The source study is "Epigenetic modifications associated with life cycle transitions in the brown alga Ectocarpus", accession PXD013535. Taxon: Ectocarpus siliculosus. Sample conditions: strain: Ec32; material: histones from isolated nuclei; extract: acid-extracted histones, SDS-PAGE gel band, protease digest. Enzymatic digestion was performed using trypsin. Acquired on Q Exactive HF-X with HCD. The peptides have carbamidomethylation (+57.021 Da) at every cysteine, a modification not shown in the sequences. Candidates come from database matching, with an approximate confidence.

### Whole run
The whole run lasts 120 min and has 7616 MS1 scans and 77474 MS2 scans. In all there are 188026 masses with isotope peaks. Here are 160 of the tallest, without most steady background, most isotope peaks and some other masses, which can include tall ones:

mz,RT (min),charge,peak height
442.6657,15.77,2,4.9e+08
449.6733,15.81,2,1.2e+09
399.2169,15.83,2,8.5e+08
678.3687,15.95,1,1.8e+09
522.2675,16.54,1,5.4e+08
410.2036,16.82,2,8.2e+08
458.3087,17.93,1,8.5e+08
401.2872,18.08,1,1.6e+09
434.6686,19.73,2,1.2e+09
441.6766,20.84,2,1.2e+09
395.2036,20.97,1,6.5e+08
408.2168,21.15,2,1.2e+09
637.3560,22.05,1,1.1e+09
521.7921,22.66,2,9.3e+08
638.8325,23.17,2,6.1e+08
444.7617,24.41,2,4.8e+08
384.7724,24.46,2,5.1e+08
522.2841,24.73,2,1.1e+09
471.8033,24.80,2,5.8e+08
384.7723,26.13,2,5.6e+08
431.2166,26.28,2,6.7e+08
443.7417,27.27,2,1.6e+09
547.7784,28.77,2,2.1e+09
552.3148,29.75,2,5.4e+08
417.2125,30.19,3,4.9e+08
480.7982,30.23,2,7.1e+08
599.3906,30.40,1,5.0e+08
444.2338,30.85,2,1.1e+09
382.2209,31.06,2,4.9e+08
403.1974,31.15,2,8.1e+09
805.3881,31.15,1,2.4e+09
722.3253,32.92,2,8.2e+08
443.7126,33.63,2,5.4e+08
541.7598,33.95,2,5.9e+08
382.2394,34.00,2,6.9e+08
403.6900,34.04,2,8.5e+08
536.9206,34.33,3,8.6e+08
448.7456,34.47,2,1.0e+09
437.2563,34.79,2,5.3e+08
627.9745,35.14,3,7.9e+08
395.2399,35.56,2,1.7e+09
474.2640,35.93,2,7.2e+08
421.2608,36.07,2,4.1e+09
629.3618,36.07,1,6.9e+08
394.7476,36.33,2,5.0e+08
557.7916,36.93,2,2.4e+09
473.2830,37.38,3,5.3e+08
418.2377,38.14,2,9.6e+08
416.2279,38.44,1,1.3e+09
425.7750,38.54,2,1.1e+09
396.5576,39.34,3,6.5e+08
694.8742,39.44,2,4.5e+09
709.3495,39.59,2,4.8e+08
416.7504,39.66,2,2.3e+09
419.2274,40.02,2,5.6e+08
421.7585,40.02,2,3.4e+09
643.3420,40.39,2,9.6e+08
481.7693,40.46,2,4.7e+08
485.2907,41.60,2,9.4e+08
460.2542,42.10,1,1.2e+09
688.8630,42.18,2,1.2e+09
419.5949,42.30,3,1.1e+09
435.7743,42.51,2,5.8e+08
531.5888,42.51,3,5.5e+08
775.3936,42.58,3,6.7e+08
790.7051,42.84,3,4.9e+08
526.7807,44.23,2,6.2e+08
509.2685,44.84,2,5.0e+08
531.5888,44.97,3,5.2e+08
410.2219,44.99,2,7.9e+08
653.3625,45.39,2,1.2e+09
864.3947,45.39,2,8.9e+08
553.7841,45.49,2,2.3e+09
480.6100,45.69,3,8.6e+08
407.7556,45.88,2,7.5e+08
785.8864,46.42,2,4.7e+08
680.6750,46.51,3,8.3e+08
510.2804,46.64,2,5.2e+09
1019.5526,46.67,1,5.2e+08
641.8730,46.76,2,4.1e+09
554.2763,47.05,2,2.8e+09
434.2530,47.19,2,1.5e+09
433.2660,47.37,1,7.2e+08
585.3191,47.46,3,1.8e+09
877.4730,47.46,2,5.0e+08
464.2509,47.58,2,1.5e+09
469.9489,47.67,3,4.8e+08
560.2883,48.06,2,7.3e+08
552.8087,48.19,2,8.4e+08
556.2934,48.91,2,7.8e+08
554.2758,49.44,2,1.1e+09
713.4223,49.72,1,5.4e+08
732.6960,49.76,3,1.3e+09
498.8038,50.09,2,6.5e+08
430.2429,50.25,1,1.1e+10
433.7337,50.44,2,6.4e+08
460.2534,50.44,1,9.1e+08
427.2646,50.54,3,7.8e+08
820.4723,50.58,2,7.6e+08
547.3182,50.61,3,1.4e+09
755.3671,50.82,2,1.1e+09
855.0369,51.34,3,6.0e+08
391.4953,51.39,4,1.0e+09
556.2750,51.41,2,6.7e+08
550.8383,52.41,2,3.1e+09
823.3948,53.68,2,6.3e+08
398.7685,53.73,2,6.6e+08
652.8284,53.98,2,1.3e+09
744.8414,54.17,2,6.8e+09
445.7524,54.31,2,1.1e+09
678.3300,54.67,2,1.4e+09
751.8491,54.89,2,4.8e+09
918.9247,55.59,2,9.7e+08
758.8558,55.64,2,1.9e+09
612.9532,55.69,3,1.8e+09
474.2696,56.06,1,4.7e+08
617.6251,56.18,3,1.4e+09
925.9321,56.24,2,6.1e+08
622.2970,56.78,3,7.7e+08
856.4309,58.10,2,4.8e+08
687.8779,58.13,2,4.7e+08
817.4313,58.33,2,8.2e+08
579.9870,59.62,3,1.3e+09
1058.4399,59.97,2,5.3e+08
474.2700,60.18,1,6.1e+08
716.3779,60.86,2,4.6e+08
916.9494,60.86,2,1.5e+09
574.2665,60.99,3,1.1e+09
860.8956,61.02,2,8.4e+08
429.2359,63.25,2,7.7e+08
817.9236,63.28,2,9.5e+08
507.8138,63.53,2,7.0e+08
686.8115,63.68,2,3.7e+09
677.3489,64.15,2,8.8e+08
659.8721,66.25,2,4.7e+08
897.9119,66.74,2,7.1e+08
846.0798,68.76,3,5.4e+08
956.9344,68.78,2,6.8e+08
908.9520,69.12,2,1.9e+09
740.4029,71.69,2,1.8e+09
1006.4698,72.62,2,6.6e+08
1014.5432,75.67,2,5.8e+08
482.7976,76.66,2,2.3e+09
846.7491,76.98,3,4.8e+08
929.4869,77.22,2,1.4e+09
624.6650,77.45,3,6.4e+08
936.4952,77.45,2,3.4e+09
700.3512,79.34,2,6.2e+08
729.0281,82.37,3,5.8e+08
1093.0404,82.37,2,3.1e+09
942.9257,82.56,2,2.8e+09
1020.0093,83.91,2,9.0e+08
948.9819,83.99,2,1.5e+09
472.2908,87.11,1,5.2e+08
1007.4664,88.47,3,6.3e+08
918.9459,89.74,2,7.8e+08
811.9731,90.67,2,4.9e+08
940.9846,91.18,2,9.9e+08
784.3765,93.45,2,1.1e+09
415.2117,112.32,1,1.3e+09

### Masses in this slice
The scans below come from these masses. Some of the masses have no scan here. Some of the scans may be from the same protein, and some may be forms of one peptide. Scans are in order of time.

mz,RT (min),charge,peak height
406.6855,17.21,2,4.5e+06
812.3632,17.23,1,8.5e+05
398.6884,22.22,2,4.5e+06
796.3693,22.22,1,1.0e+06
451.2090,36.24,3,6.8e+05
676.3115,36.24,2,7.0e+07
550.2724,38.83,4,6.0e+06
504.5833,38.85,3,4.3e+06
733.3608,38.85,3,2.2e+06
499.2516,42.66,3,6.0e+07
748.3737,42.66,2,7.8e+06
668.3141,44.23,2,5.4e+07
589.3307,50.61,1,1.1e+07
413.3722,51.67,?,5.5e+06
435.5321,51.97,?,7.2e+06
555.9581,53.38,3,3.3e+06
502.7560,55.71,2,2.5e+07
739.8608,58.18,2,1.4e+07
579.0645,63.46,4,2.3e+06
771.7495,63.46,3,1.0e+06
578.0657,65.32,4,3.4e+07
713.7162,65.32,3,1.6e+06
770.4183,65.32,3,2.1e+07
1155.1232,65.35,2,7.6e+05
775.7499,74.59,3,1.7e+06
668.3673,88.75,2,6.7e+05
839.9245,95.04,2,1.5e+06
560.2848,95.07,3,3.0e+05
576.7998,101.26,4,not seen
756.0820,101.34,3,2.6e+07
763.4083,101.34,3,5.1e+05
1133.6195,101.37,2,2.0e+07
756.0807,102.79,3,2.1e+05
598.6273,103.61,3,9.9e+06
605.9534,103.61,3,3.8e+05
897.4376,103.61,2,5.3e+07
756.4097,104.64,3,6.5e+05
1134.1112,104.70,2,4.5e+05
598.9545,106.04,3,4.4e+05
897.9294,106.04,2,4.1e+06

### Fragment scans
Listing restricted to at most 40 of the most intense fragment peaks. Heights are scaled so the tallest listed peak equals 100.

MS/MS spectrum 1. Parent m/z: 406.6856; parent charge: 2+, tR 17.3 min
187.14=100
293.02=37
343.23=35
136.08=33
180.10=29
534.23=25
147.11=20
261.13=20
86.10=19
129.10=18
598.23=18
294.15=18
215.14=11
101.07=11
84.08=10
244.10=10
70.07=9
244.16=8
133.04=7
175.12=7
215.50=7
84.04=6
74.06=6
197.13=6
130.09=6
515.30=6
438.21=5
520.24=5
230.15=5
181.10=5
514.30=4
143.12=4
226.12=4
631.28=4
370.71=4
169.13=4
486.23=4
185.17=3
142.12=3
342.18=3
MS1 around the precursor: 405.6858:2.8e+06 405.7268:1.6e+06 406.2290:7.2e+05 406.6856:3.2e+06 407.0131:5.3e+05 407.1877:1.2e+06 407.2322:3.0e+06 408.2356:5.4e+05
Interpreted peaks: 147.11 [y1], 294.15 [y2], 438.21 [y4], 598.23 [y5], 215.14 [b2], 129.10 [y1-H2O], 130.09 [y1-NH3], 230.15 [y2-CH4SO], 534.23 [y5-CH4SO], 197.13 [b2-H2O], 74.06 [a1], 187.14 [a2], 84.08 [imm(K-NH3)], 86.10 [imm(L/I)], 133.04 [imm(C(cam))]
Ranking:
1) TICGSM[+15.9949]K 99%
Protein: Glycolate Oxidase (GOX, D8LDI6)

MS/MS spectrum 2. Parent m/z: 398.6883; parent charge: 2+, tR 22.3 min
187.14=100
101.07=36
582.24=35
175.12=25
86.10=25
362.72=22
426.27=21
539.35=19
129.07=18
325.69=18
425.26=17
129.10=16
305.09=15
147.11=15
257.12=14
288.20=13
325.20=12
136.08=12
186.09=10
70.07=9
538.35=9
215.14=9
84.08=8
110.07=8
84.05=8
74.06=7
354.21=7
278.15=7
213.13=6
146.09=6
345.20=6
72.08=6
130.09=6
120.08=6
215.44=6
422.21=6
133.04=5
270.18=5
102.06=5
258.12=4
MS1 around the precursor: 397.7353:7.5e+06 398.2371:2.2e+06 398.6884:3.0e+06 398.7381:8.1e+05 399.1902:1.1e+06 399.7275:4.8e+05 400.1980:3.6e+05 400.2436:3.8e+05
Compared with scan 1, this peptide measures about 15.99 Da lighter. Shared peaks include that scan's b2 and y1. Moved by the same mass: scan 1's y2 to 278.15, y4 to 422.21, y5 to 582.24.
Interpreted peaks: 147.11 [y1], 278.15 [y2], 422.21 [y4], 582.24 [y5], 215.14 [b2], 129.10 [y1-H2O], 130.09 [y1-NH3], 74.06 [a1], 187.14 [a2], 305.09 [int(CGS)], 84.08 [imm(K-NH3)], 86.10 [imm(L/I)], 133.04 [imm(C(cam))]
Ranking:
1) TICGSMK 98%
Protein: Glycolate Oxidase (GOX, D8LDI6)

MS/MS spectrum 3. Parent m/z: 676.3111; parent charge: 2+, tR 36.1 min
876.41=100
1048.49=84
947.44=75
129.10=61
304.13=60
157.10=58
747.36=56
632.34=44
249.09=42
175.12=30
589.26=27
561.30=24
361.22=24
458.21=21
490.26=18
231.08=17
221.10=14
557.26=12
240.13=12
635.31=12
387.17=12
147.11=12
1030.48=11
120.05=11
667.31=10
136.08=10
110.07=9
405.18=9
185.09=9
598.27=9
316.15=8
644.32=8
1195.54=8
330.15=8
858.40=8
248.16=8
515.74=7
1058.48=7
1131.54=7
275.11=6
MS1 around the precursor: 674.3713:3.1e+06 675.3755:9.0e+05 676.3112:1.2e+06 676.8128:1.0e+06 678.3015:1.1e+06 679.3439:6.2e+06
Interpreted peaks: 175.12 [y1], 361.22 [y3], 490.26 [y4], 561.30 [y5], 632.34 [y6], 747.36 [y7], 876.41 [y8], 947.44 [y9], 1048.49 [y10], 1195.54 [y11], 598.27 [y11²⁺], 157.10 [b2], 304.13 [b3], 405.18 [b4], 858.40 [y8-H2O], 1030.48 [y10-H2O], 515.74 [y10-H2O²⁺], 589.26 [y11-H2O²⁺], 240.13 [b3-CH4SO], 387.17 [b4-H2O], 458.21 [b5-H2O], 129.10 [a2], 667.31 [prec-H2O²⁺], 221.10 [int(M[+15.9949]T-CO)], 231.08 [int(M[+15.9949]T-H2O)], 249.09 [int(M[+15.9949]T)], 316.15 [int(ESV)]
Ranking:
1) GVM[+15.9949]TAEDAAESVR 99%
Protein: Glycolate Oxidase (GOX, D8LDI6)

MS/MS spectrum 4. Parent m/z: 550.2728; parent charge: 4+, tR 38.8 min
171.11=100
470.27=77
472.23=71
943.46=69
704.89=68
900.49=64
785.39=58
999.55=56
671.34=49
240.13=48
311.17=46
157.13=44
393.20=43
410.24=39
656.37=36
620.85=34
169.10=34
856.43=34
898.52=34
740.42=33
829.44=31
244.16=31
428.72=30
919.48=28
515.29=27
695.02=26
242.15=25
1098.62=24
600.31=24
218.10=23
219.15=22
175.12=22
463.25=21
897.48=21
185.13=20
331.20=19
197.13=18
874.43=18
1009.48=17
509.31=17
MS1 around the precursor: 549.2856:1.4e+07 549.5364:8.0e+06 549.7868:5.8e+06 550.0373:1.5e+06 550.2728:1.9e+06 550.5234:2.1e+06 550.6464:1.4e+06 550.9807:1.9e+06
Interpreted peaks: 463.25 [y5], 600.31 [y6], 785.39 [y9], 393.20 [y9²⁺], 856.43 [y10], 428.72 [y10²⁺], 943.46 [y11], 472.23 [y11²⁺], 1009.48 [b9]
Ranking:
1) LPEHLTM[+15.9949]GNFVSAGGAHASGTK 90%
Protein: Glycolate Oxidase (GOX, D8LDI6)
Apparently also in the isolation window: VAAPAAAVVAADKPAAEK (3+), giving 171.11 [b2], 242.15 [b3], 410.24 [b5], 515.29 [y5], 829.44 [y8], 900.49 [y9], 999.55 [y10], 1098.62 [y11]

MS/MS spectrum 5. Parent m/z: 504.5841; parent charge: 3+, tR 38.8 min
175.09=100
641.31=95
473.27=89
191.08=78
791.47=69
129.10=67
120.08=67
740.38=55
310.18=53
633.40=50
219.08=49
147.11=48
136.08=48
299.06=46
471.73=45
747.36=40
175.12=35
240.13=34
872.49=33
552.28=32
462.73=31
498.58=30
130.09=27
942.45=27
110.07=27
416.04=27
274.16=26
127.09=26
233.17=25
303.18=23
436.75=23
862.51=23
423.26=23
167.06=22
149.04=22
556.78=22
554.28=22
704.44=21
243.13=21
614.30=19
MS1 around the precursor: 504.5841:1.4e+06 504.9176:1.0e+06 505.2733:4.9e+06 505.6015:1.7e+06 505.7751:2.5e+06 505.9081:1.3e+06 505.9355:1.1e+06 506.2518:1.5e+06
Interpreted peaks: 175.12 [y1], 303.18 [y3], 554.28 [y5], 641.31 [y6], 740.38 [y7], 942.45 [y8], 471.73 [y8²⁺], 556.78 [y10²⁺], 614.30 [y11²⁺], 462.73 [y8-H2O²⁺], 552.28 [b6-H2O], 498.58 [prec-H2O³⁺], 110.07 [imm(H)]
Ranking:
1) QGVDGIW[+15.9949]VSNHGAR 90%
Protein: Glycolate Oxidase (GOX, D8LDI6)

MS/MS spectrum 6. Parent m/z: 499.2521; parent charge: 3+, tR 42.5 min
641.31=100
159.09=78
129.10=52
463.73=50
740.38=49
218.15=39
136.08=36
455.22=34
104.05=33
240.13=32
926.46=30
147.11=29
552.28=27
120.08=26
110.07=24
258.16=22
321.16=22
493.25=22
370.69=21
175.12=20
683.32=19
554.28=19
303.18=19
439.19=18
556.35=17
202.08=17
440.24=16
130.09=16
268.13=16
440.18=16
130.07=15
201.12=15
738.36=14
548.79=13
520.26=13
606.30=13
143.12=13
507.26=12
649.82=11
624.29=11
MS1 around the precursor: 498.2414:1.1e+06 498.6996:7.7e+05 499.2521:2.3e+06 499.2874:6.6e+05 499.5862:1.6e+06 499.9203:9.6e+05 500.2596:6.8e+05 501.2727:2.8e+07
Relative to scan 5, the neutral mass is about 16.00 Da lighter. Shared peaks include that scan's y1, y3, y5, y6 and y7. Moved by the same mass, divided by the ion's charge: that scan's y8 to 926.46, y8²⁺ to 463.73, y10²⁺ to 548.79, y11²⁺ to 606.30.
Interpreted peaks: 175.12 [y1], 303.18 [y3], 440.24 [y4], 554.28 [y5], 641.31 [y6], 321.16 [y6²⁺], 740.38 [y7], 370.69 [y7²⁺], 926.46 [y8], 463.73 [y8²⁺], 548.79 [y10²⁺], 606.30 [y11²⁺], 624.29 [y6-NH3], 455.22 [y8-NH3²⁺], 268.13 [b3-NH3], 439.19 [b5-H2O], 440.18 [b5-NH3], 552.28 [b6-H2O], 738.36 [b7-H2O], 493.25 [prec-H2O³⁺], 202.08 [int(SN)], 110.07 [imm(H)], 159.09 [imm(W)]
Ranking:
1) QGVDGIWVSNHGAR 99%
Protein: Glycolate Oxidase (GOX, D8LDI6)

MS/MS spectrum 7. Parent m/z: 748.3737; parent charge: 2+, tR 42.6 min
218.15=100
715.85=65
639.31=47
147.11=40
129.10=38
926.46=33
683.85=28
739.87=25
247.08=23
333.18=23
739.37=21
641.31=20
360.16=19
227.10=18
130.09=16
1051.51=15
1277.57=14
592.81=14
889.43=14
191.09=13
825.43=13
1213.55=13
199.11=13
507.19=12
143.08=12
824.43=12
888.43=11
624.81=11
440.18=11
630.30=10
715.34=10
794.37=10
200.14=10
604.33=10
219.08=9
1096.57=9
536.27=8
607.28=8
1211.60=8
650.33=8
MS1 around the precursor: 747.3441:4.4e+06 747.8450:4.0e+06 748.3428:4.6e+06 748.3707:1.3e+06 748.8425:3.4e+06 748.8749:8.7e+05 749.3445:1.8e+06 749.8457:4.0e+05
Interpreted peaks: 641.31 [y6], 926.46 [y8], 1096.57 [y10], 1211.60 [y11], 440.18 [b5-NH3], 739.37 [prec-H2O²⁺], 739.87 [prec-NH3²⁺]
Ranking:
1) QGVDGIWVSNHGAR 90%
Protein: Glycolate Oxidase (GOX, D8LDI6)

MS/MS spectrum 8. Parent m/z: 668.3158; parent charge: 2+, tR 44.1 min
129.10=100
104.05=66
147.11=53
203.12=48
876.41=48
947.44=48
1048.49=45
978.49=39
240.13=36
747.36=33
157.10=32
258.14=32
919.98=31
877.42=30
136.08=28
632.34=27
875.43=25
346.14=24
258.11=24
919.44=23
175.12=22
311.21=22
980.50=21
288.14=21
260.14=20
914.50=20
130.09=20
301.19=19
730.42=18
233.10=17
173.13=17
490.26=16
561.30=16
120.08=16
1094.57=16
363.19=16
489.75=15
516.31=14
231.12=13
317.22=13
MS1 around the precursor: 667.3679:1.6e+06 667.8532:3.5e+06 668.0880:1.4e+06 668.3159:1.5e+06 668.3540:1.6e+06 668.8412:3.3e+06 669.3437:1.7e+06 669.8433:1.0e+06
Against scan 3, the neutral mass is about 15.99 Da lighter. Recurring here: that scan's y1, y4, y5, y6, y7, y8, y9 and y10. Moved by the same mass: that scan's b3 to 288.14.
Interpreted peaks: 175.12 [y1], 490.26 [y4], 561.30 [y5], 632.34 [y6], 747.36 [y7], 876.41 [y8], 947.44 [y9], 1048.49 [y10], 157.10 [b2], 288.14 [b3], 129.10 [a2], 260.14 [a3], 203.12 [int(VM-CO)], 231.12 [int(VM)], 233.10 [int(MT)], 258.11 [int(DAA)], 104.05 [imm(M)]
Ranking:
1) GVMTAEDAAESVR 99%
Protein: Glycolate Oxidase (GOX, D8LDI6)

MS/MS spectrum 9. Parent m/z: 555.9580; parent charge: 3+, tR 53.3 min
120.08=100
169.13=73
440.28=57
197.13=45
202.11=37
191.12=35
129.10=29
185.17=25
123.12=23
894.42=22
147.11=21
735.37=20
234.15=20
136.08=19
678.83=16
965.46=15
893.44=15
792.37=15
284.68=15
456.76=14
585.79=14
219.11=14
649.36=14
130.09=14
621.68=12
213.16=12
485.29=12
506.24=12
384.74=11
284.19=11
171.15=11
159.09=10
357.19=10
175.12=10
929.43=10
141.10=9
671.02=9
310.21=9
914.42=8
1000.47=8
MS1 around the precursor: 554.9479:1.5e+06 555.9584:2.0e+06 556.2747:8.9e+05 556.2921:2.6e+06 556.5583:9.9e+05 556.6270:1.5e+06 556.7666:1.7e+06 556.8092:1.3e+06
Interpreted peaks: 147.11 [y1], 234.15 [y2], 792.37 [y8], 929.43 [y9], 1000.47 [y10], 585.79 [y12²⁺], 678.83 [y13²⁺], 735.37 [y14²⁺], 197.13 [b2], 310.21 [b3], 129.10 [y1-H2O], 130.09 [y1-NH3], 169.13 [a2], 357.19 [int(LWG)], 159.09 [imm(W)]
Ranking:
1) PVLWGLAHSGEEGVSK 99%
Protein: Glycolate Oxidase (GOX, D8LDI6)

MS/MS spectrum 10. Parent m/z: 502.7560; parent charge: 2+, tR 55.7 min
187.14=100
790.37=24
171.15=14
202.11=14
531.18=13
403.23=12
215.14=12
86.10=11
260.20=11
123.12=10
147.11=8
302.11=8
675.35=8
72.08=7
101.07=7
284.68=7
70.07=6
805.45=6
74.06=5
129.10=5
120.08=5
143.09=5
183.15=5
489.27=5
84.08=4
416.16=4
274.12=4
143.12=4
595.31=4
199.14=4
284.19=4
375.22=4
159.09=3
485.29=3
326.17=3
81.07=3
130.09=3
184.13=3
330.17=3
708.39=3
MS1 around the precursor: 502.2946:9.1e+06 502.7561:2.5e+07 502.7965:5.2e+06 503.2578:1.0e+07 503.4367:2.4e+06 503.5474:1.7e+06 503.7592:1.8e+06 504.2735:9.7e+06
Interpreted peaks: 147.11 [y1], 260.20 [y2], 375.22 [y3], 489.27 [y4], 675.35 [y5], 790.37 [y6], 215.14 [b2], 330.17 [b3], 129.10 [y1-H2O], 130.09 [y1-NH3], 74.06 [a1], 187.14 [a2], 274.12 [int(DW-CO)], 302.11 [int(DW)], 416.16 [int(DWN)], 531.18 [int(DWND)], 84.08 [imm(K-NH3)], 86.10 [imm(L/I)], 159.09 [imm(W)]
Ranking:
1) TLDWNDIK 99%
Protein: Glycolate Oxidase (GOX, D8LDI6)

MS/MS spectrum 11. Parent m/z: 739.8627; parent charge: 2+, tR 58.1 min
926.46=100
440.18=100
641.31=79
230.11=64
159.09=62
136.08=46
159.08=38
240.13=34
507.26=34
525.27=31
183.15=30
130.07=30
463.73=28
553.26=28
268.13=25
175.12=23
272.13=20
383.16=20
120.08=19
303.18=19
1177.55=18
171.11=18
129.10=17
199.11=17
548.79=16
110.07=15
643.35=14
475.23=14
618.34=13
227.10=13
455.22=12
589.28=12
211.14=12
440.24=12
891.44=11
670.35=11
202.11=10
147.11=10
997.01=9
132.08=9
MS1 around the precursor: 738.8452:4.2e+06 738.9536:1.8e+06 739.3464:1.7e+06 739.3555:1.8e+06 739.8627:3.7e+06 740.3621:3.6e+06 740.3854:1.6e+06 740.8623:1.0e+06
Against scan 6, this peptide measures about 17.02 Da lighter. Shared peaks include that scan's y1, y3, y4, y6, y8, y8²⁺ and y10²⁺.
Interpreted peaks: 175.12 [y1], 303.18 [y3], 440.24 [y4], 641.31 [y6], 926.46 [y8], 463.73 [y8²⁺], 548.79 [y10²⁺], 268.13 [b3], 383.16 [b4], 440.18 [b5], 553.26 [b6], 455.22 [y8-NH3²⁺], 240.13 [a3], 525.27 [a6], 171.11 [int(GI)], 272.13 [int(GVD)], 110.07 [imm(H)], 159.09 [imm(W)]
Ranking:
1) [-17.0265]-QGVDGIWVSNHGAR 99%
Protein: Glycolate Oxidase (GOX, D8LDI6)

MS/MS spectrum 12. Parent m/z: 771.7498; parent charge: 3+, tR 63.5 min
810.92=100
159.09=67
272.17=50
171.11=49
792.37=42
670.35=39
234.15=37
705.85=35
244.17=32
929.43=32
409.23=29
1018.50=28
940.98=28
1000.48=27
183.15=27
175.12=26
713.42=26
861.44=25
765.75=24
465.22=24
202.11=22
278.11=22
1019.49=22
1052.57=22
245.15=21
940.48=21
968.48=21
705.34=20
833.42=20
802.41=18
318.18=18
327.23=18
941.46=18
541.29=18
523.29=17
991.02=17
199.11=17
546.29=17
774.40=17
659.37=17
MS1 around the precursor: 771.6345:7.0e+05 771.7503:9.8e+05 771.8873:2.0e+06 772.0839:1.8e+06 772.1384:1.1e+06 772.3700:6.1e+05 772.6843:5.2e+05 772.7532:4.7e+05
Interpreted peaks: 234.15 [y2], 705.34 [y7], 792.37 [y8], 929.43 [y9], 465.22 [y9²⁺], 1000.48 [y10], 171.11 [b2], 318.18 [b3], 991.02 [b19²⁺], 765.75 [prec-H2O³⁺], 159.09 [imm(W)]
Ranking:
1) AVFIGRPVLW[+3.9949]GLAHSGEEGVSK 30%
Protein: Glycolate Oxidase (GOX, D8LDI6), if the peptide is right

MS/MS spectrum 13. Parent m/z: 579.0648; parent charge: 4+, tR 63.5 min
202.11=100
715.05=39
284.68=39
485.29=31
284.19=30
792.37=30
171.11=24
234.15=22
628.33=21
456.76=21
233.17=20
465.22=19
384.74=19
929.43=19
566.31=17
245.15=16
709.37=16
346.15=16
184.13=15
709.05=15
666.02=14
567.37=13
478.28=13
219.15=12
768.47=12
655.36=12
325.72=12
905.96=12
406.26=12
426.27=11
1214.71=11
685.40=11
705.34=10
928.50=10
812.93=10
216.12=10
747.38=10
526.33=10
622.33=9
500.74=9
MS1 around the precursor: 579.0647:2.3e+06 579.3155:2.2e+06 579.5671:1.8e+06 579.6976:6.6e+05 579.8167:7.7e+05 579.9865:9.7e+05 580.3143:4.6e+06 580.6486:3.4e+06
Interpreted peaks: 234.15 [y2], 705.34 [y7], 792.37 [y8], 929.43 [y9], 465.22 [y9²⁺], 500.74 [y10²⁺], 628.33 [y18³⁺], 666.02 [y19³⁺], 715.05 [y20³⁺], 171.11 [b2]
Ranking:
1) AVFIGRPVLW[+3.9949]GLAHSGEEGVSK 35%
Protein: Glycolate Oxidase (GOX, D8LDI6), if the peptide is right

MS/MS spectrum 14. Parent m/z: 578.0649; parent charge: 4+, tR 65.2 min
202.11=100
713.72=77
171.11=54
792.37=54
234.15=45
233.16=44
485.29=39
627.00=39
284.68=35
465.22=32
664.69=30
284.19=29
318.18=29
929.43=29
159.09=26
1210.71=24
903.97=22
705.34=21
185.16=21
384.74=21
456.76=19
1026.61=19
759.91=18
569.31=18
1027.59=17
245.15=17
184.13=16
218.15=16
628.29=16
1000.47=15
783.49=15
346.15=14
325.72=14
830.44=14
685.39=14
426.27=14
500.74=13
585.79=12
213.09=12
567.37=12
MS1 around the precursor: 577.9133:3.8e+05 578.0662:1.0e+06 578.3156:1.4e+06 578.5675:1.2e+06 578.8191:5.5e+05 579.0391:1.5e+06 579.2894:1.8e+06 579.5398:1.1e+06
Against scan 9, this peptide measures about 643.38 Da heavier. Shared peaks include scan 9's y2, y8, y9, y10 and y12²⁺.
Interpreted peaks: 234.15 [y2], 705.34 [y7], 792.37 [y8], 929.43 [y9], 465.22 [y9²⁺], 1000.47 [y10], 500.74 [y10²⁺], 585.79 [y12²⁺], 627.00 [y18³⁺], 664.69 [y19³⁺], 713.72 [y20³⁺], 171.11 [b2], 318.18 [b3], 159.09 [imm(W)]
Ranking:
1) AVFIGRPVLWGLAHSGEEGVSK 90%
Protein: Glycolate Oxidase (GOX, D8LDI6)

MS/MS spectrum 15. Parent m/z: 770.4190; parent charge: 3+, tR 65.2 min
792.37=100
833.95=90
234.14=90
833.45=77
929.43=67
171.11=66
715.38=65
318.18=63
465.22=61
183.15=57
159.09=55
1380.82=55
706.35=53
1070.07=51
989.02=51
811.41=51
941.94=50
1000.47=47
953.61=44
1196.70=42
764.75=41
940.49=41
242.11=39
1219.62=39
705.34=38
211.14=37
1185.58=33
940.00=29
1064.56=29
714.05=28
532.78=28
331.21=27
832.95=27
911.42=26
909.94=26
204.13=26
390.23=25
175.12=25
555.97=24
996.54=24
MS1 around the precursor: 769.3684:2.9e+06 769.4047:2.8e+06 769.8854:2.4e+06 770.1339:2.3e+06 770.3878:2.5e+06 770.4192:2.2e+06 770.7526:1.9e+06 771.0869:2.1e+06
Same neutral mass as scan 14, at another charge and at about the same time. Shared peaks include scan 14's b2, b3, y2, y7, y8, y9, y9²⁺ and y10.
Interpreted peaks: 234.14 [y2], 390.23 [y4], 705.34 [y7], 792.37 [y8], 929.43 [y9], 465.22 [y9²⁺], 1000.47 [y10], 940.00 [y18²⁺], 996.54 [y19²⁺], 1070.07 [y20²⁺], 171.11 [b2], 318.18 [b3], 1196.70 [b11], 1380.82 [b13], 989.02 [b19²⁺], 911.42 [y9-H2O], 764.75 [prec-NH3³⁺], 159.09 [imm(W)], 940.49 [y18²⁺ 13C]
Ranking:
1) AVFIGRPVLWGLAHSGEEGVSK 99%
Protein: Glycolate Oxidase (GOX, D8LDI6)

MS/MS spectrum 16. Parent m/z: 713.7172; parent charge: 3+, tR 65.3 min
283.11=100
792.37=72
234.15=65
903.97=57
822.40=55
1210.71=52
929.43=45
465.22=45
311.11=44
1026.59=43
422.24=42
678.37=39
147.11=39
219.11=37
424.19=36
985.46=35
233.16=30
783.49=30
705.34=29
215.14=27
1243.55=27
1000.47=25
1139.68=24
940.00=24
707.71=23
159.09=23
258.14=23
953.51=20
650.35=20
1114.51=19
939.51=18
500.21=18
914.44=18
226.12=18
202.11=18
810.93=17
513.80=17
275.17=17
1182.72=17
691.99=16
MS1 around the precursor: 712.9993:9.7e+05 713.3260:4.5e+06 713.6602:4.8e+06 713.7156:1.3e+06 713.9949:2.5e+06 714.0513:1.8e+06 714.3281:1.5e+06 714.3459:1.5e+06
Against scan 14, this peptide measures about 170.10 Da lighter. The two peak together, so the shorter may have broken off the longer in the ion source. Shared peaks include that scan's y2, y7, y8, y9, y9²⁺ and y10.
Interpreted peaks: 147.11 [y1], 234.15 [y2], 705.34 [y7], 792.37 [y8], 929.43 [y9], 465.22 [y9²⁺], 1000.47 [y10], 940.00 [y18²⁺], 783.49 [b7], 1026.59 [b9], 513.80 [b9²⁺], 1139.68 [b10], 1210.71 [b11], 810.93 [b15²⁺], 903.97 [b17²⁺], 953.51 [b18²⁺], 233.16 [a2], 1182.72 [a11], 707.71 [prec-H2O³⁺], 159.09 [imm(W)]
Ranking:
1) FIGRPVLWGLAHSGEEGVSK 99%
Protein: Glycolate Oxidase (GOX, D8LDI6)

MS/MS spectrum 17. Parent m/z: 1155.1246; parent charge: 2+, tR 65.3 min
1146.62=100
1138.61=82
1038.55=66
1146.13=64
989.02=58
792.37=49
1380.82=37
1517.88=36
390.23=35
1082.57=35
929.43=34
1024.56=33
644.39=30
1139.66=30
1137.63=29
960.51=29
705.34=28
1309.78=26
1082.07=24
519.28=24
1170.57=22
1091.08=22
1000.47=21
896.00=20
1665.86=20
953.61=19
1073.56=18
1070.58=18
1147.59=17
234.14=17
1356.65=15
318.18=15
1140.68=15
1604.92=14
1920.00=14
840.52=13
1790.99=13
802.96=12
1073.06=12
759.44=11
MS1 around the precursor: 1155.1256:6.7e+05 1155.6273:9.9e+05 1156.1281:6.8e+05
The same neutral mass as scan 15, in a different charge state and at about the same time. The peaks in common include that scan's b13, b19²⁺, y2, y4, y7, y8, y9 and y10.
Interpreted peaks: 234.14 [y2], 390.23 [y4], 519.28 [y5], 705.34 [y7], 792.37 [y8], 929.43 [y9], 1000.47 [y10], 1170.57 [y12], 1356.65 [y13], 1665.86 [y16], 318.18 [b3], 644.39 [b6], 840.52 [b8], 953.61 [b9], 1139.66 [b10], 1309.78 [b12], 1380.82 [b13], 1517.88 [b14], 759.44 [b14²⁺], 1604.92 [b15], 802.96 [b15²⁺], 1790.99 [b17], 896.00 [b17²⁺], 1920.00 [b18], 960.51 [b18²⁺], 989.02 [b19²⁺], 1038.55 [b20²⁺], 1082.07 [b21²⁺], 1073.06 [b21-H2O²⁺], 1073.56 [b21-NH3²⁺], 1146.13 [prec-H2O²⁺], 1146.62 [prec-NH3²⁺], 1082.57 [b21²⁺ 13C]
Ranking:
1) AVFIGRPVLWGLAHSGEEGVSK 99%
Protein: Glycolate Oxidase (GOX, D8LDI6)

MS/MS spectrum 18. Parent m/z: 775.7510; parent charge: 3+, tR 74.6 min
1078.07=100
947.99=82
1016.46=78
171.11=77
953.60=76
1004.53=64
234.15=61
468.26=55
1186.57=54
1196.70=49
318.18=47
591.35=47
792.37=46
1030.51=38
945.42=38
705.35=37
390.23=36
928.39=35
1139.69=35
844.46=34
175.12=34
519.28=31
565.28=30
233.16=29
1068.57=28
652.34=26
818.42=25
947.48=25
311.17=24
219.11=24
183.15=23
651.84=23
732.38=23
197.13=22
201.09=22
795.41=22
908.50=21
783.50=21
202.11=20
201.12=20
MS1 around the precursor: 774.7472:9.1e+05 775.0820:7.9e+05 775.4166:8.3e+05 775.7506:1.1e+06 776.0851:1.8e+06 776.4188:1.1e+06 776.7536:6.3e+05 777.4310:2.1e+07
Relative to scan 15, the neutral mass is about 16.00 Da heavier. Recurring here: scan 15's b2, b3, b11, y2, y4, y7 and y8. Shifted by that mass, divided by the ion's charge: scan 15's y9 to 945.42, y10 to 1016.46, y18²⁺ to 947.99, y19²⁺ to 1004.53, y20²⁺ to 1078.07.
Interpreted peaks: 234.15 [y2], 390.23 [y4], 519.28 [y5], 705.35 [y7], 792.37 [y8], 945.42 [y9], 1016.46 [y10], 565.28 [y11²⁺], 1186.57 [y12], 947.99 [y18²⁺], 1004.53 [y19²⁺], 1078.07 [y20²⁺], 171.11 [b2], 318.18 [b3], 953.60 [b9], 1196.70 [b11], 197.13 [int(PV)]
Ranking:
1) AVFIGRPVLWGLAH[+15.9949]SGEEGVSK 90%
Protein: Glycolate Oxidase (GOX, D8LDI6)

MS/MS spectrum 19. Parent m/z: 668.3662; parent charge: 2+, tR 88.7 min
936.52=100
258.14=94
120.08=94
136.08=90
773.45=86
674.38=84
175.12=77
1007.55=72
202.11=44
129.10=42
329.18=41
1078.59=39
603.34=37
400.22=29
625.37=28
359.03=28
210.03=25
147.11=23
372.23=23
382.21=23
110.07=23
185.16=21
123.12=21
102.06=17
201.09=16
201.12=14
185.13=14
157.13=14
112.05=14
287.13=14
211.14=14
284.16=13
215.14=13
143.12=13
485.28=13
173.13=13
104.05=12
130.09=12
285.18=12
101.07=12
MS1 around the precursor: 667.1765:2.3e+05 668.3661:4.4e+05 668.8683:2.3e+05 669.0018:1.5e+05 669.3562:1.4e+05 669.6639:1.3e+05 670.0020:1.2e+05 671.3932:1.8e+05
Interpreted peaks: 175.12 [y1], 603.34 [y5], 674.38 [y6], 773.45 [y7], 936.52 [y8], 1007.55 [y9], 1078.59 [y10], 258.14 [b3], 329.18 [b4], 400.22 [b5], 382.21 [b5-H2O], 372.23 [a5], 157.13 [int(LA-CO)], 173.13 [int(SL-CO)], 185.13 [int(LA)], 201.12 [int(SL)], 136.08 [imm(Y)]
Ranking:
1) SGLAAYVASLIDR 99%
Protein: Glycolate Oxidase (GOX, D8LDI6)

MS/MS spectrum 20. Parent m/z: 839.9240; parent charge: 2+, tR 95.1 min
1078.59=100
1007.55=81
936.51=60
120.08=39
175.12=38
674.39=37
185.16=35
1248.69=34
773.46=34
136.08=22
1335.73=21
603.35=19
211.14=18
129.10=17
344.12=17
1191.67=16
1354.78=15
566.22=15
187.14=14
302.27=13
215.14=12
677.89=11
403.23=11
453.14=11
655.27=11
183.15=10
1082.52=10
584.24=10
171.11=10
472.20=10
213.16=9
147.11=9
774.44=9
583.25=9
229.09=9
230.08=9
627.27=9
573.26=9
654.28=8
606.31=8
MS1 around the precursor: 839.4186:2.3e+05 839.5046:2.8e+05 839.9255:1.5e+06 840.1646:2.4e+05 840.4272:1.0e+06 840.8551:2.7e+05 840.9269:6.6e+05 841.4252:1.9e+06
Relative to scan 19, the neutral mass is about 343.12 Da heavier. Shared peaks include scan 19's y1, y5, y6, y7, y8, y9 and y10.
Interpreted peaks: 175.12 [y1], 403.23 [y3], 603.35 [y5], 674.39 [y6], 773.46 [y7], 936.51 [y8], 1007.55 [y9], 1078.59 [y10], 1191.67 [y11], 1248.69 [y12], 1335.73 [y13], 229.09 [b3], 344.12 [b4], 583.25 [b7-H2O], 584.24 [b7-NH3], 654.28 [b8-H2O], 655.27 [b8-NH3], 171.11 [int(GL)], 230.08 [int(ND)], 136.08 [imm(Y)]
Ranking:
1) GGNDSGLAAYVASLIDR 99%
Protein: Glycolate Oxidase (GOX, D8LDI6)

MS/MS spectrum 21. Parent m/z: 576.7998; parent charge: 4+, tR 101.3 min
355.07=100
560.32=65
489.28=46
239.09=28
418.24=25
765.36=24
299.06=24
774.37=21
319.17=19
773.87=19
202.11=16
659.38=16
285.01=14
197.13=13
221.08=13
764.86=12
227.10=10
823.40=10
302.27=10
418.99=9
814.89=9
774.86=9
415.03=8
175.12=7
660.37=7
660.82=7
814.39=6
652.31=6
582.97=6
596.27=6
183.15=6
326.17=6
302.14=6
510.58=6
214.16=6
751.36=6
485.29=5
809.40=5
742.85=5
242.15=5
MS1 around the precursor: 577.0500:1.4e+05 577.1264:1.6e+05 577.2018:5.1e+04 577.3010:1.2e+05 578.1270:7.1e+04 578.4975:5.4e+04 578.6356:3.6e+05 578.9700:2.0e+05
Interpreted peaks: 175.12 [y1], 319.17 [y3], 418.24 [y4], 489.28 [y5], 560.32 [y6], 659.38 [y7], 242.15 [b2], 302.14 [y3-NH3], 214.16 [a2], 326.17 [int(PEV)]
Ranking:
1) QLDTTPATIEVLPEVVAAVSGR and a calcium ion in place of two protons (+37.947 Da), position not fixed by the fragments 40%
Protein: Glycolate Oxidase (GOX, D8LDI6), if the peptide is right

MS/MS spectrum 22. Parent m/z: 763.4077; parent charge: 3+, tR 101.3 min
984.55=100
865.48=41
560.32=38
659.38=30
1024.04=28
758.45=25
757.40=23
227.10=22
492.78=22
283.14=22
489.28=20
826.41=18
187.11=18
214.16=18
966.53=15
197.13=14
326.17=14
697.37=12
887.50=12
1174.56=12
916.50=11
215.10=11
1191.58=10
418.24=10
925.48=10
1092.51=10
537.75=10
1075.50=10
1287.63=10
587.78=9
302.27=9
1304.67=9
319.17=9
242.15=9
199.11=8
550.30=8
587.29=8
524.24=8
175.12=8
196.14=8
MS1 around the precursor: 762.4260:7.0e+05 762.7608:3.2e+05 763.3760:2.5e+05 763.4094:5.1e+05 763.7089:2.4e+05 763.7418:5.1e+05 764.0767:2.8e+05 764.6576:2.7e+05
Interpreted peaks: 175.12 [y1], 319.17 [y3], 418.24 [y4], 489.28 [y5], 560.32 [y6], 659.38 [y7], 758.45 [y8], 887.50 [y9], 984.55 [y10], 492.78 [y10²⁺], 865.48 [y17²⁺], 966.53 [y19²⁺], 1024.04 [y20²⁺], 242.15 [b2], 1092.51 [b10], 1191.58 [b11], 1304.67 [b12], 1075.50 [b10-NH3], 1174.56 [b11-NH3], 1287.63 [b12-NH3], 214.16 [a2], 757.40 [prec-H2O³⁺], 187.11 [int(VS)], 199.11 [int(TP)], 227.10 [int(PE)], 326.17 [int(PEV)]
Ranking:
1) QLDTTPATIEVLPEVVAAVSGR and a sodium ion in place of a proton (+21.982 Da), position not fixed by the fragments 90%
Protein: Glycolate Oxidase (GOX, D8LDI6)

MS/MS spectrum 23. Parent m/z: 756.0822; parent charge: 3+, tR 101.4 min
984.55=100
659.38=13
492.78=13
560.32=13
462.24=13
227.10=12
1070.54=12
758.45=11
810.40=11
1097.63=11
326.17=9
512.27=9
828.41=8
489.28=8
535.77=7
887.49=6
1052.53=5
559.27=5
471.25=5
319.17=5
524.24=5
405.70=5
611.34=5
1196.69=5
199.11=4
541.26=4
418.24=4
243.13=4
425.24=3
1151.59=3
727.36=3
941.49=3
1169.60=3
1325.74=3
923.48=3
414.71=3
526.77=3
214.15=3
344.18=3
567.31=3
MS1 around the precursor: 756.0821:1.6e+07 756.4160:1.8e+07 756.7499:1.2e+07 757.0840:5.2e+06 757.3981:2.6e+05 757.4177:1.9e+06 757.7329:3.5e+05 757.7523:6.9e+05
Compared with scan 22, the neutral mass is about 21.98 Da lighter. Recurring here: that scan's y4, y5, y6, y7, y8, y9, y10 and y10²⁺. Moved by the same mass: scan 22's b10 to 1070.54, b11 to 1169.60.
Interpreted peaks: 319.17 [y3], 418.24 [y4], 489.28 [y5], 560.32 [y6], 659.38 [y7], 758.45 [y8], 887.49 [y9], 984.55 [y10], 492.78 [y10²⁺], 1097.63 [y11], 1196.69 [y12], 1325.74 [y13], 559.27 [b5], 727.36 [b7], 828.41 [b8], 941.49 [b9], 1070.54 [b10], 1169.60 [b11], 541.26 [b5-H2O], 810.40 [b8-H2O], 923.48 [b9-H2O], 1052.53 [b10-H2O], 1151.59 [b11-H2O], 214.15 [a2], 199.11 [int(TP)], 227.10 [int(PE)], 243.13 [int(IE)], 326.17 [int(PEV)], 344.18 [int(TIE)], 425.24 [int(PEVV)], 512.27 [int(PATIE)], 567.31 [int(PEVVAA)], 611.34 [int(PATIEV)]
Ranking:
1) QLDTTPATIEVLPEVVAAVSGR 99%
Protein: Glycolate Oxidase (GOX, D8LDI6)

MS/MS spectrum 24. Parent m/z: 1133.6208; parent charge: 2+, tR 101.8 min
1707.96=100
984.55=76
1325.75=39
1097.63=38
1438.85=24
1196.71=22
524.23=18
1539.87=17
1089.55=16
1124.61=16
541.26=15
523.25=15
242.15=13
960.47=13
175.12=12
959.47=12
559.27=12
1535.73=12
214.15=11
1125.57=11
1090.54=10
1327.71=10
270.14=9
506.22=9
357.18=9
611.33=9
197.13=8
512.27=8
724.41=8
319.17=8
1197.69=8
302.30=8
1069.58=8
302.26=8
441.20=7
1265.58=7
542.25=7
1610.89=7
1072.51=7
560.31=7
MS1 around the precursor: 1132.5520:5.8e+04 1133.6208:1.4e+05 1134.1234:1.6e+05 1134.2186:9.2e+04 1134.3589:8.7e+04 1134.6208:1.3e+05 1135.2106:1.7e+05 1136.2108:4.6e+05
Same neutral mass as scan 23, at another charge and at about the same time. The peaks in common include that scan's b5, y3, y6, y10, y11, y12 and y13.
Interpreted peaks: 175.12 [y1], 319.17 [y3], 560.31 [y6], 984.55 [y10], 1097.63 [y11], 1196.71 [y12], 1325.75 [y13], 1438.85 [y14], 1539.87 [y15], 1610.89 [y16], 1707.96 [y17], 1069.58 [y21²⁺], 242.15 [b2], 357.18 [b3], 559.27 [b5], 441.20 [b4-NH3], 541.26 [b5-H2O], 542.25 [b5-NH3], 214.15 [a2], 1124.61 [prec-H2O²⁺], 270.14 [int(TPA)], 512.27 [int(PATIE)]
Ranking:
1) QLDTTPATIEVLPEVVAAVSGR 99%
Protein: Glycolate Oxidase (GOX, D8LDI6)

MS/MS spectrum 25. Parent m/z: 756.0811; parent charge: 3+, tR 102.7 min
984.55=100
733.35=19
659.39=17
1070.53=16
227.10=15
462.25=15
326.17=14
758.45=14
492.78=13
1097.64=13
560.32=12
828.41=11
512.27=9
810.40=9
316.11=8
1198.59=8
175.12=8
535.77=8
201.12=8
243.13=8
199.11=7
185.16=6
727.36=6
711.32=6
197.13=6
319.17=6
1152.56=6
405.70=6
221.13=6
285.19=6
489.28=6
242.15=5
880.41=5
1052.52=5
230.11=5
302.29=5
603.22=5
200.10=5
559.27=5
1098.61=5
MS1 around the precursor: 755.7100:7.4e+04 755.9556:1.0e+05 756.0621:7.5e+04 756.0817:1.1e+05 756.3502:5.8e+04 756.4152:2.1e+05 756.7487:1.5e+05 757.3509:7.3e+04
The same precursor as scan 23. Shared peaks include scan 23's y3, y5, y6, y7, y8, y10, y10²⁺ and y11.
Interpreted peaks: 175.12 [y1], 319.17 [y3], 489.28 [y5], 560.32 [y6], 659.39 [y7], 758.45 [y8], 984.55 [y10], 492.78 [y10²⁺], 1097.64 [y11], 242.15 [b2], 559.27 [b5], 727.36 [b7], 828.41 [b8], 1070.53 [b10], 810.40 [b8-H2O], 1052.52 [b10-H2O], 1152.56 [b11-NH3], 199.11 [int(TP)], 227.10 [int(PE)], 243.13 [int(IE)], 326.17 [int(PEV)], 512.27 [int(PATIE)]
Ranking:
1) QLDTTPATIEVLPEVVAAVSGR 99%
Protein: Glycolate Oxidase (GOX, D8LDI6)

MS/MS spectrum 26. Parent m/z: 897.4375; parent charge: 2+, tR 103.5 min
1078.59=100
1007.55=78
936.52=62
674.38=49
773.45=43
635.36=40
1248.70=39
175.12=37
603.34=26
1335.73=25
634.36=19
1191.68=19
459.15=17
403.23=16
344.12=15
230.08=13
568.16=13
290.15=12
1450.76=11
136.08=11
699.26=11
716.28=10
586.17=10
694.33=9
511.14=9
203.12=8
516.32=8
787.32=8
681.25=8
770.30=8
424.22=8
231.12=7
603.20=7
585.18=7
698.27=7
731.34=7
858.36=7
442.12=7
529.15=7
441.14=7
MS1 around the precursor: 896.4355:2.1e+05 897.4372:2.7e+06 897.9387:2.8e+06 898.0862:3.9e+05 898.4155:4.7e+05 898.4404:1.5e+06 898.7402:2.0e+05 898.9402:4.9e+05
Compared with scan 20, this peptide measures about 115.03 Da heavier. The peaks in common include that scan's y6, y7, y8, y9, y10, y11, y12 and y13. Shifted by that mass: that scan's b3 to 344.12 (b4 here), b4 to 459.15 (b5 here).
Interpreted peaks: 175.12 [y1], 290.15 [y2], 403.23 [y3], 516.32 [y4], 603.34 [y5], 674.38 [y6], 773.45 [y7], 936.52 [y8], 1007.55 [y9], 1078.59 [y10], 1191.68 [y11], 1248.70 [y12], 1335.73 [y13], 1450.76 [y14], 230.08 [b3], 344.12 [b4], 459.15 [b5], 603.20 [b7], 716.28 [b8], 787.32 [b9], 858.36 [b10], 441.14 [b5-H2O], 442.12 [b5-NH3], 529.15 [b6-NH3], 585.18 [b7-H2O], 586.17 [b7-NH3], 698.27 [b8-H2O], 699.26 [b8-NH3], 770.30 [b9-NH3], 136.08 [imm(Y)]
Ranking:
1) DGGNDSGLAAYVASLIDR 99%
Protein: Glycolate Oxidase (GOX, D8LDI6)

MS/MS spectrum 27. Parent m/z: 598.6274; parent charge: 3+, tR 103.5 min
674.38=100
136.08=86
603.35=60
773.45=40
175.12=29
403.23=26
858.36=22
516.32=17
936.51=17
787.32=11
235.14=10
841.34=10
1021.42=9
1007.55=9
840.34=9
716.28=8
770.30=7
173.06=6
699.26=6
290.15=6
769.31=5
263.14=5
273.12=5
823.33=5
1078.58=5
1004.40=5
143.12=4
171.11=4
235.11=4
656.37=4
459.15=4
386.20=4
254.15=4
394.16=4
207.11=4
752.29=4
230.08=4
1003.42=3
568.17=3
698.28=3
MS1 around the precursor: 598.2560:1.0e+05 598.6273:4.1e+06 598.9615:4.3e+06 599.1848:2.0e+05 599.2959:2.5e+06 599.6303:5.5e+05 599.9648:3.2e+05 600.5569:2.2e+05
The same neutral mass as scan 26, in a different charge state and at about the same time. Recurring here: that scan's y3, y4, y5, y6, y7, y8, y9 and y10.
Interpreted peaks: 175.12 [y1], 290.15 [y2], 403.23 [y3], 516.32 [y4], 603.35 [y5], 674.38 [y6], 773.45 [y7], 936.51 [y8], 1007.55 [y9], 1078.58 [y10], 173.06 [b2], 230.08 [b3], 459.15 [b5], 716.28 [b8], 787.32 [b9], 858.36 [b10], 1021.42 [b11], 273.12 [y2-NH3], 386.20 [y3-NH3], 656.37 [y6-H2O], 698.28 [b8-H2O], 699.26 [b8-NH3], 769.31 [b9-H2O], 770.30 [b9-NH3], 840.34 [b10-H2O], 841.34 [b10-NH3], 1003.42 [b11-H2O], 1004.40 [b11-NH3], 143.12 [int(GL-CO)], 171.11 [int(GL)], 207.11 [int(AY-CO)], 235.11 [int(AY)], 235.14 [int(YV-CO)], 263.14 [int(YV)], 136.08 [imm(Y)]
Ranking:
1) DGGNDSGLAAYVASLIDR 99%
Protein: Glycolate Oxidase (GOX, D8LDI6)

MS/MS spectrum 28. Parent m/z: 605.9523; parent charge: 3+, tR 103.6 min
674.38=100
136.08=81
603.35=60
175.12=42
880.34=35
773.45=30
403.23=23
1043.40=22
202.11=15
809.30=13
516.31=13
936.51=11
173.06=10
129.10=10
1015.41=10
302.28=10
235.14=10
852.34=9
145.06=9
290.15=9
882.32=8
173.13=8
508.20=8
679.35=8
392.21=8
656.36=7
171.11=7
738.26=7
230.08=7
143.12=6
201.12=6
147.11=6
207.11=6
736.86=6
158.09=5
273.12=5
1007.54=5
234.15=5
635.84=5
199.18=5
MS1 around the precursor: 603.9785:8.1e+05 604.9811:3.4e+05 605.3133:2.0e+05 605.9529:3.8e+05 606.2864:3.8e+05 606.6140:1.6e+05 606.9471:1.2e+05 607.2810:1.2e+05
Interpreted peaks: no ion series assigned
Ranking: no confident match

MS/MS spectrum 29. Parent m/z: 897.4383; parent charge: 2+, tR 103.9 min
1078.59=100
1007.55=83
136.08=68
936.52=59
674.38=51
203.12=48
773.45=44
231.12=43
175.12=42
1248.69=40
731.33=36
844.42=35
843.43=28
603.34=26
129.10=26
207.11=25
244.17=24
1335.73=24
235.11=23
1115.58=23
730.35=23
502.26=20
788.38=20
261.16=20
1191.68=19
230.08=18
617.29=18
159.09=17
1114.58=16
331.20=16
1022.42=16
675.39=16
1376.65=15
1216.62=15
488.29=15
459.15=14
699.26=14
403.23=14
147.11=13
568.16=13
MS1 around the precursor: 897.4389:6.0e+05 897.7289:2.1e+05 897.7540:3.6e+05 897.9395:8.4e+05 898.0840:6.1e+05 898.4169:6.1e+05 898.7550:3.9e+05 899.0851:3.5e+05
The same precursor as scan 26 and at about the same time. The peaks in common include scan 26's y6, y7, y8, y9, y10, y11, y12 and y13.
Interpreted peaks: 175.12 [y1], 403.23 [y3], 674.38 [y6], 773.45 [y7], 936.52 [y8], 1007.55 [y9], 1078.59 [y10], 1191.68 [y11], 1248.69 [y12], 1335.73 [y13], 230.08 [b3], 459.15 [b5], 699.26 [b8-NH3], 207.11 [int(AY-CO)], 235.11 [int(AY)], 136.08 [imm(Y)]
Ranking:
1) DGGNDSGLAAYVASLIDR 99%
Protein: Glycolate Oxidase (GOX, D8LDI6)

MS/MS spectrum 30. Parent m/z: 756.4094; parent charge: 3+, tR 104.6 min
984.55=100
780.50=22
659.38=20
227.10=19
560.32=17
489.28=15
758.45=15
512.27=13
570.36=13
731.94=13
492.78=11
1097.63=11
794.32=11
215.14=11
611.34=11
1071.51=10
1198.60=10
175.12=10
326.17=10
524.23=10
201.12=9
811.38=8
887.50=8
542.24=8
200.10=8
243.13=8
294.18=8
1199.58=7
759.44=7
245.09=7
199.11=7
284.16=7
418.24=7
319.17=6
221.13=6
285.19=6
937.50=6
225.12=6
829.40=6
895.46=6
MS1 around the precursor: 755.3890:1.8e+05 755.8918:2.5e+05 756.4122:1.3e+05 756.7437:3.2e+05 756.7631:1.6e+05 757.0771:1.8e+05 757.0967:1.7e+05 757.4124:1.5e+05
Against scan 24, this peptide measures about 0.98 Da heavier. Recurring here: that scan's y1, y3, y6, y10 and y11. Shifted by that mass: scan 24's b2 to 243.13.
Interpreted peaks: 175.12 [y1], 319.17 [y3], 418.24 [y4], 489.28 [y5], 560.32 [y6], 659.38 [y7], 758.45 [y8], 887.50 [y9], 984.55 [y10], 492.78 [y10²⁺], 1097.63 [y11], 243.13 [b2], 829.40 [b8], 1071.51 [b10], 225.12 [b2-H2O], 542.24 [b5-H2O], 811.38 [b8-H2O], 215.14 [a2], 199.11 [int(TP)], 227.10 [int(PE)], 326.17 [int(PEV)], 512.27 [int(PATIE)], 611.34 [int(PATIEV)]
Ranking:
1) Q[+0.9840]LDTTPATIEVLPEVVAAVSGR 98%
Protein: Glycolate Oxidase (GOX, D8LDI6)

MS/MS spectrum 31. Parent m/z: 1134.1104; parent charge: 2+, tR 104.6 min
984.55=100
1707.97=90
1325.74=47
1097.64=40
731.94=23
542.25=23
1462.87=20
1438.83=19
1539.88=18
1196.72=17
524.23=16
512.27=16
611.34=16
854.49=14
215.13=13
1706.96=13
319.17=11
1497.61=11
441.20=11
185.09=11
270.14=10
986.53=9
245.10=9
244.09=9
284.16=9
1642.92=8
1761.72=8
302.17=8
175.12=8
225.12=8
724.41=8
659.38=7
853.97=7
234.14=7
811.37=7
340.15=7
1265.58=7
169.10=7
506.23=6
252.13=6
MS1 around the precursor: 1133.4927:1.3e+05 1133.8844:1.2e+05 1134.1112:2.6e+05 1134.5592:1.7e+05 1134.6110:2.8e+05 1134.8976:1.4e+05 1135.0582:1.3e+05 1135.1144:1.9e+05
Same neutral mass as scan 30, in a different charge state and at about the same time. Shared peaks include scan 30's y1, y3, y7, y10 and y11.
Interpreted peaks: 175.12 [y1], 319.17 [y3], 659.38 [y7], 984.55 [y10], 1097.64 [y11], 1196.72 [y12], 1325.74 [y13], 1438.83 [y14], 1539.88 [y15], 1707.97 [y17], 854.49 [y17²⁺], 225.12 [b2-H2O], 340.15 [b3-H2O], 441.20 [b4-H2O], 542.25 [b5-H2O], 811.37 [b8-H2O], 169.10 [int(PA)], 252.13 [int(TPA-H2O)], 270.14 [int(TPA)], 611.34 [int(PATIEV)]
Ranking:
1) Q[+0.9840]LDTTPATIEVLPEVVAAVSGR 90%
Protein: Glycolate Oxidase (GOX, D8LDI6)

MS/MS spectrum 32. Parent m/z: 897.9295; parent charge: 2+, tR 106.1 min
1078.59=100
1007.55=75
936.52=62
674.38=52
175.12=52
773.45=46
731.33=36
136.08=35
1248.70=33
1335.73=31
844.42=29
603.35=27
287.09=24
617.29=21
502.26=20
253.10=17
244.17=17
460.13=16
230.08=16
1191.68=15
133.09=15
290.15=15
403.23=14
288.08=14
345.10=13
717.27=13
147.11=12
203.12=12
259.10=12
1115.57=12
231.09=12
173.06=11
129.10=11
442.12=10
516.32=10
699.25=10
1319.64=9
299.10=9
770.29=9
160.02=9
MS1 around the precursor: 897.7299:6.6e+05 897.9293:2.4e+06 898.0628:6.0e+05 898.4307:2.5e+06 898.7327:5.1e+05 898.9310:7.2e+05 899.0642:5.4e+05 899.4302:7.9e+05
Against scan 29, the neutral mass is about 0.98 Da heavier. Recurring here: scan 29's y6, y7, y8, y9, y10, y11, y12 and y13. Moved by the same mass: scan 29's b5 to 460.13.
Interpreted peaks: 175.12 [y1], 290.15 [y2], 403.23 [y3], 603.35 [y5], 674.38 [y6], 773.45 [y7], 936.52 [y8], 1007.55 [y9], 1078.59 [y10], 1191.68 [y11], 1248.70 [y12], 1335.73 [y13], 173.06 [b2], 230.08 [b3], 345.10 [b4], 460.13 [b5], 717.27 [b8], 442.12 [b5-H2O], 770.29 [b9-H2O], 288.08 [int(GN[+0.9840]D)], 136.08 [imm(Y)]
Ranking:
1) DGGN[+0.9840]DSGLAAYVASLIDR 99%
Protein: Glycolate Oxidase (GOX, D8LDI6)

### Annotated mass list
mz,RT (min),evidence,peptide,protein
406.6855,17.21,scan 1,TICGSM[+15.9949]K,GOX
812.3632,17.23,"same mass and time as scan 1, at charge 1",TICGSM[+15.9949]K,GOX
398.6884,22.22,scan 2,TICGSMK,GOX
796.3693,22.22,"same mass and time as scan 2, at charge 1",TICGSMK,GOX
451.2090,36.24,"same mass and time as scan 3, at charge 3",GVM[+15.9949]TAEDAAESVR,GOX
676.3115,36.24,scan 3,GVM[+15.9949]TAEDAAESVR,GOX
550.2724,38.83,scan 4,LPEHLTM[+15.9949]GNFVSAGGAHASGTK,GOX
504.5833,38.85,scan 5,QGVDGIW[+15.9949]VSNHGAR,GOX
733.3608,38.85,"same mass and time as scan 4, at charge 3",LPEHLTM[+15.9949]GNFVSAGGAHASGTK,GOX
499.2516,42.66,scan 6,QGVDGIWVSNHGAR,GOX
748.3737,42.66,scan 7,QGVDGIWVSNHGAR,GOX
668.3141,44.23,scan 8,GVMTAEDAAESVR,GOX
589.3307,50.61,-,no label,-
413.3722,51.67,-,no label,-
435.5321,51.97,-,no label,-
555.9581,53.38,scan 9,PVLWGLAHSGEEGVSK,GOX
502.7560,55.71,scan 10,TLDWNDIK,GOX
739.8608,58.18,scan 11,[-17.0265]-QGVDGIWVSNHGAR,GOX
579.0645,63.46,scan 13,AVFIGRPVLW[+3.9949]GLAHSGEEGVSK (only a guess),"GOX, if the peptide is right"
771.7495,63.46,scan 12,AVFIGRPVLW[+3.9949]GLAHSGEEGVSK (only a guess),"GOX, if the peptide is right"
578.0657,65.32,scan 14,AVFIGRPVLWGLAHSGEEGVSK,GOX
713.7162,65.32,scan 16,FIGRPVLWGLAHSGEEGVSK,GOX
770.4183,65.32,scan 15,AVFIGRPVLWGLAHSGEEGVSK,GOX
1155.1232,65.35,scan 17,AVFIGRPVLWGLAHSGEEGVSK,GOX
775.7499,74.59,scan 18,AVFIGRPVLWGLAH[+15.9949]SGEEGVSK,GOX
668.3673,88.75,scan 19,SGLAAYVASLIDR,GOX
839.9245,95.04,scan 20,GGNDSGLAAYVASLIDR,GOX
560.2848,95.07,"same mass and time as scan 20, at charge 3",GGNDSGLAAYVASLIDR,GOX
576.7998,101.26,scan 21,"QLDTTPATIEVLPEVVAAVSGR, carrying a calcium ion in place of two protons (+37.947 Da) at an undetermined site (only a guess)","GOX, if the peptide is right"
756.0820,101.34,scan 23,QLDTTPATIEVLPEVVAAVSGR,GOX
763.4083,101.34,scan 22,"QLDTTPATIEVLPEVVAAVSGR, carrying a sodium ion in place of a proton (+21.982 Da) at an undetermined site",GOX
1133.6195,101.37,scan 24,QLDTTPATIEVLPEVVAAVSGR,GOX
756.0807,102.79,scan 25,QLDTTPATIEVLPEVVAAVSGR,GOX
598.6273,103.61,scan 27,DGGNDSGLAAYVASLIDR,GOX
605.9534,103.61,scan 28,no label,-
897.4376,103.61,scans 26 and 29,DGGNDSGLAAYVASLIDR,GOX
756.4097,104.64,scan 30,Q[+0.9840]LDTTPATIEVLPEVVAAVSGR,GOX
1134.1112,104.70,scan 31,Q[+0.9840]LDTTPATIEVLPEVVAAVSGR,GOX
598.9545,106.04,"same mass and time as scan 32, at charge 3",DGGN[+0.9840]DSGLAAYVASLIDR,GOX
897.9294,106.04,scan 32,DGGN[+0.9840]DSGLAAYVASLIDR,GOX

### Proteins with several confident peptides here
- Scans 1, 2, 3, 4, 5, 6, 7, 8, 9, 10, 11, 14, 15, 16, 17, 18, 19, 20, 22, 23, 24, 25, 26, 27, 29, 30, 31 and 32: 12 peptides of Glycolate Oxidase (GOX, D8LDI6). These scans cover residues 199-246, 250-256, 261-309 and 334-355 of its 394 residues. Scans 12, 13 and 21 may belong here too.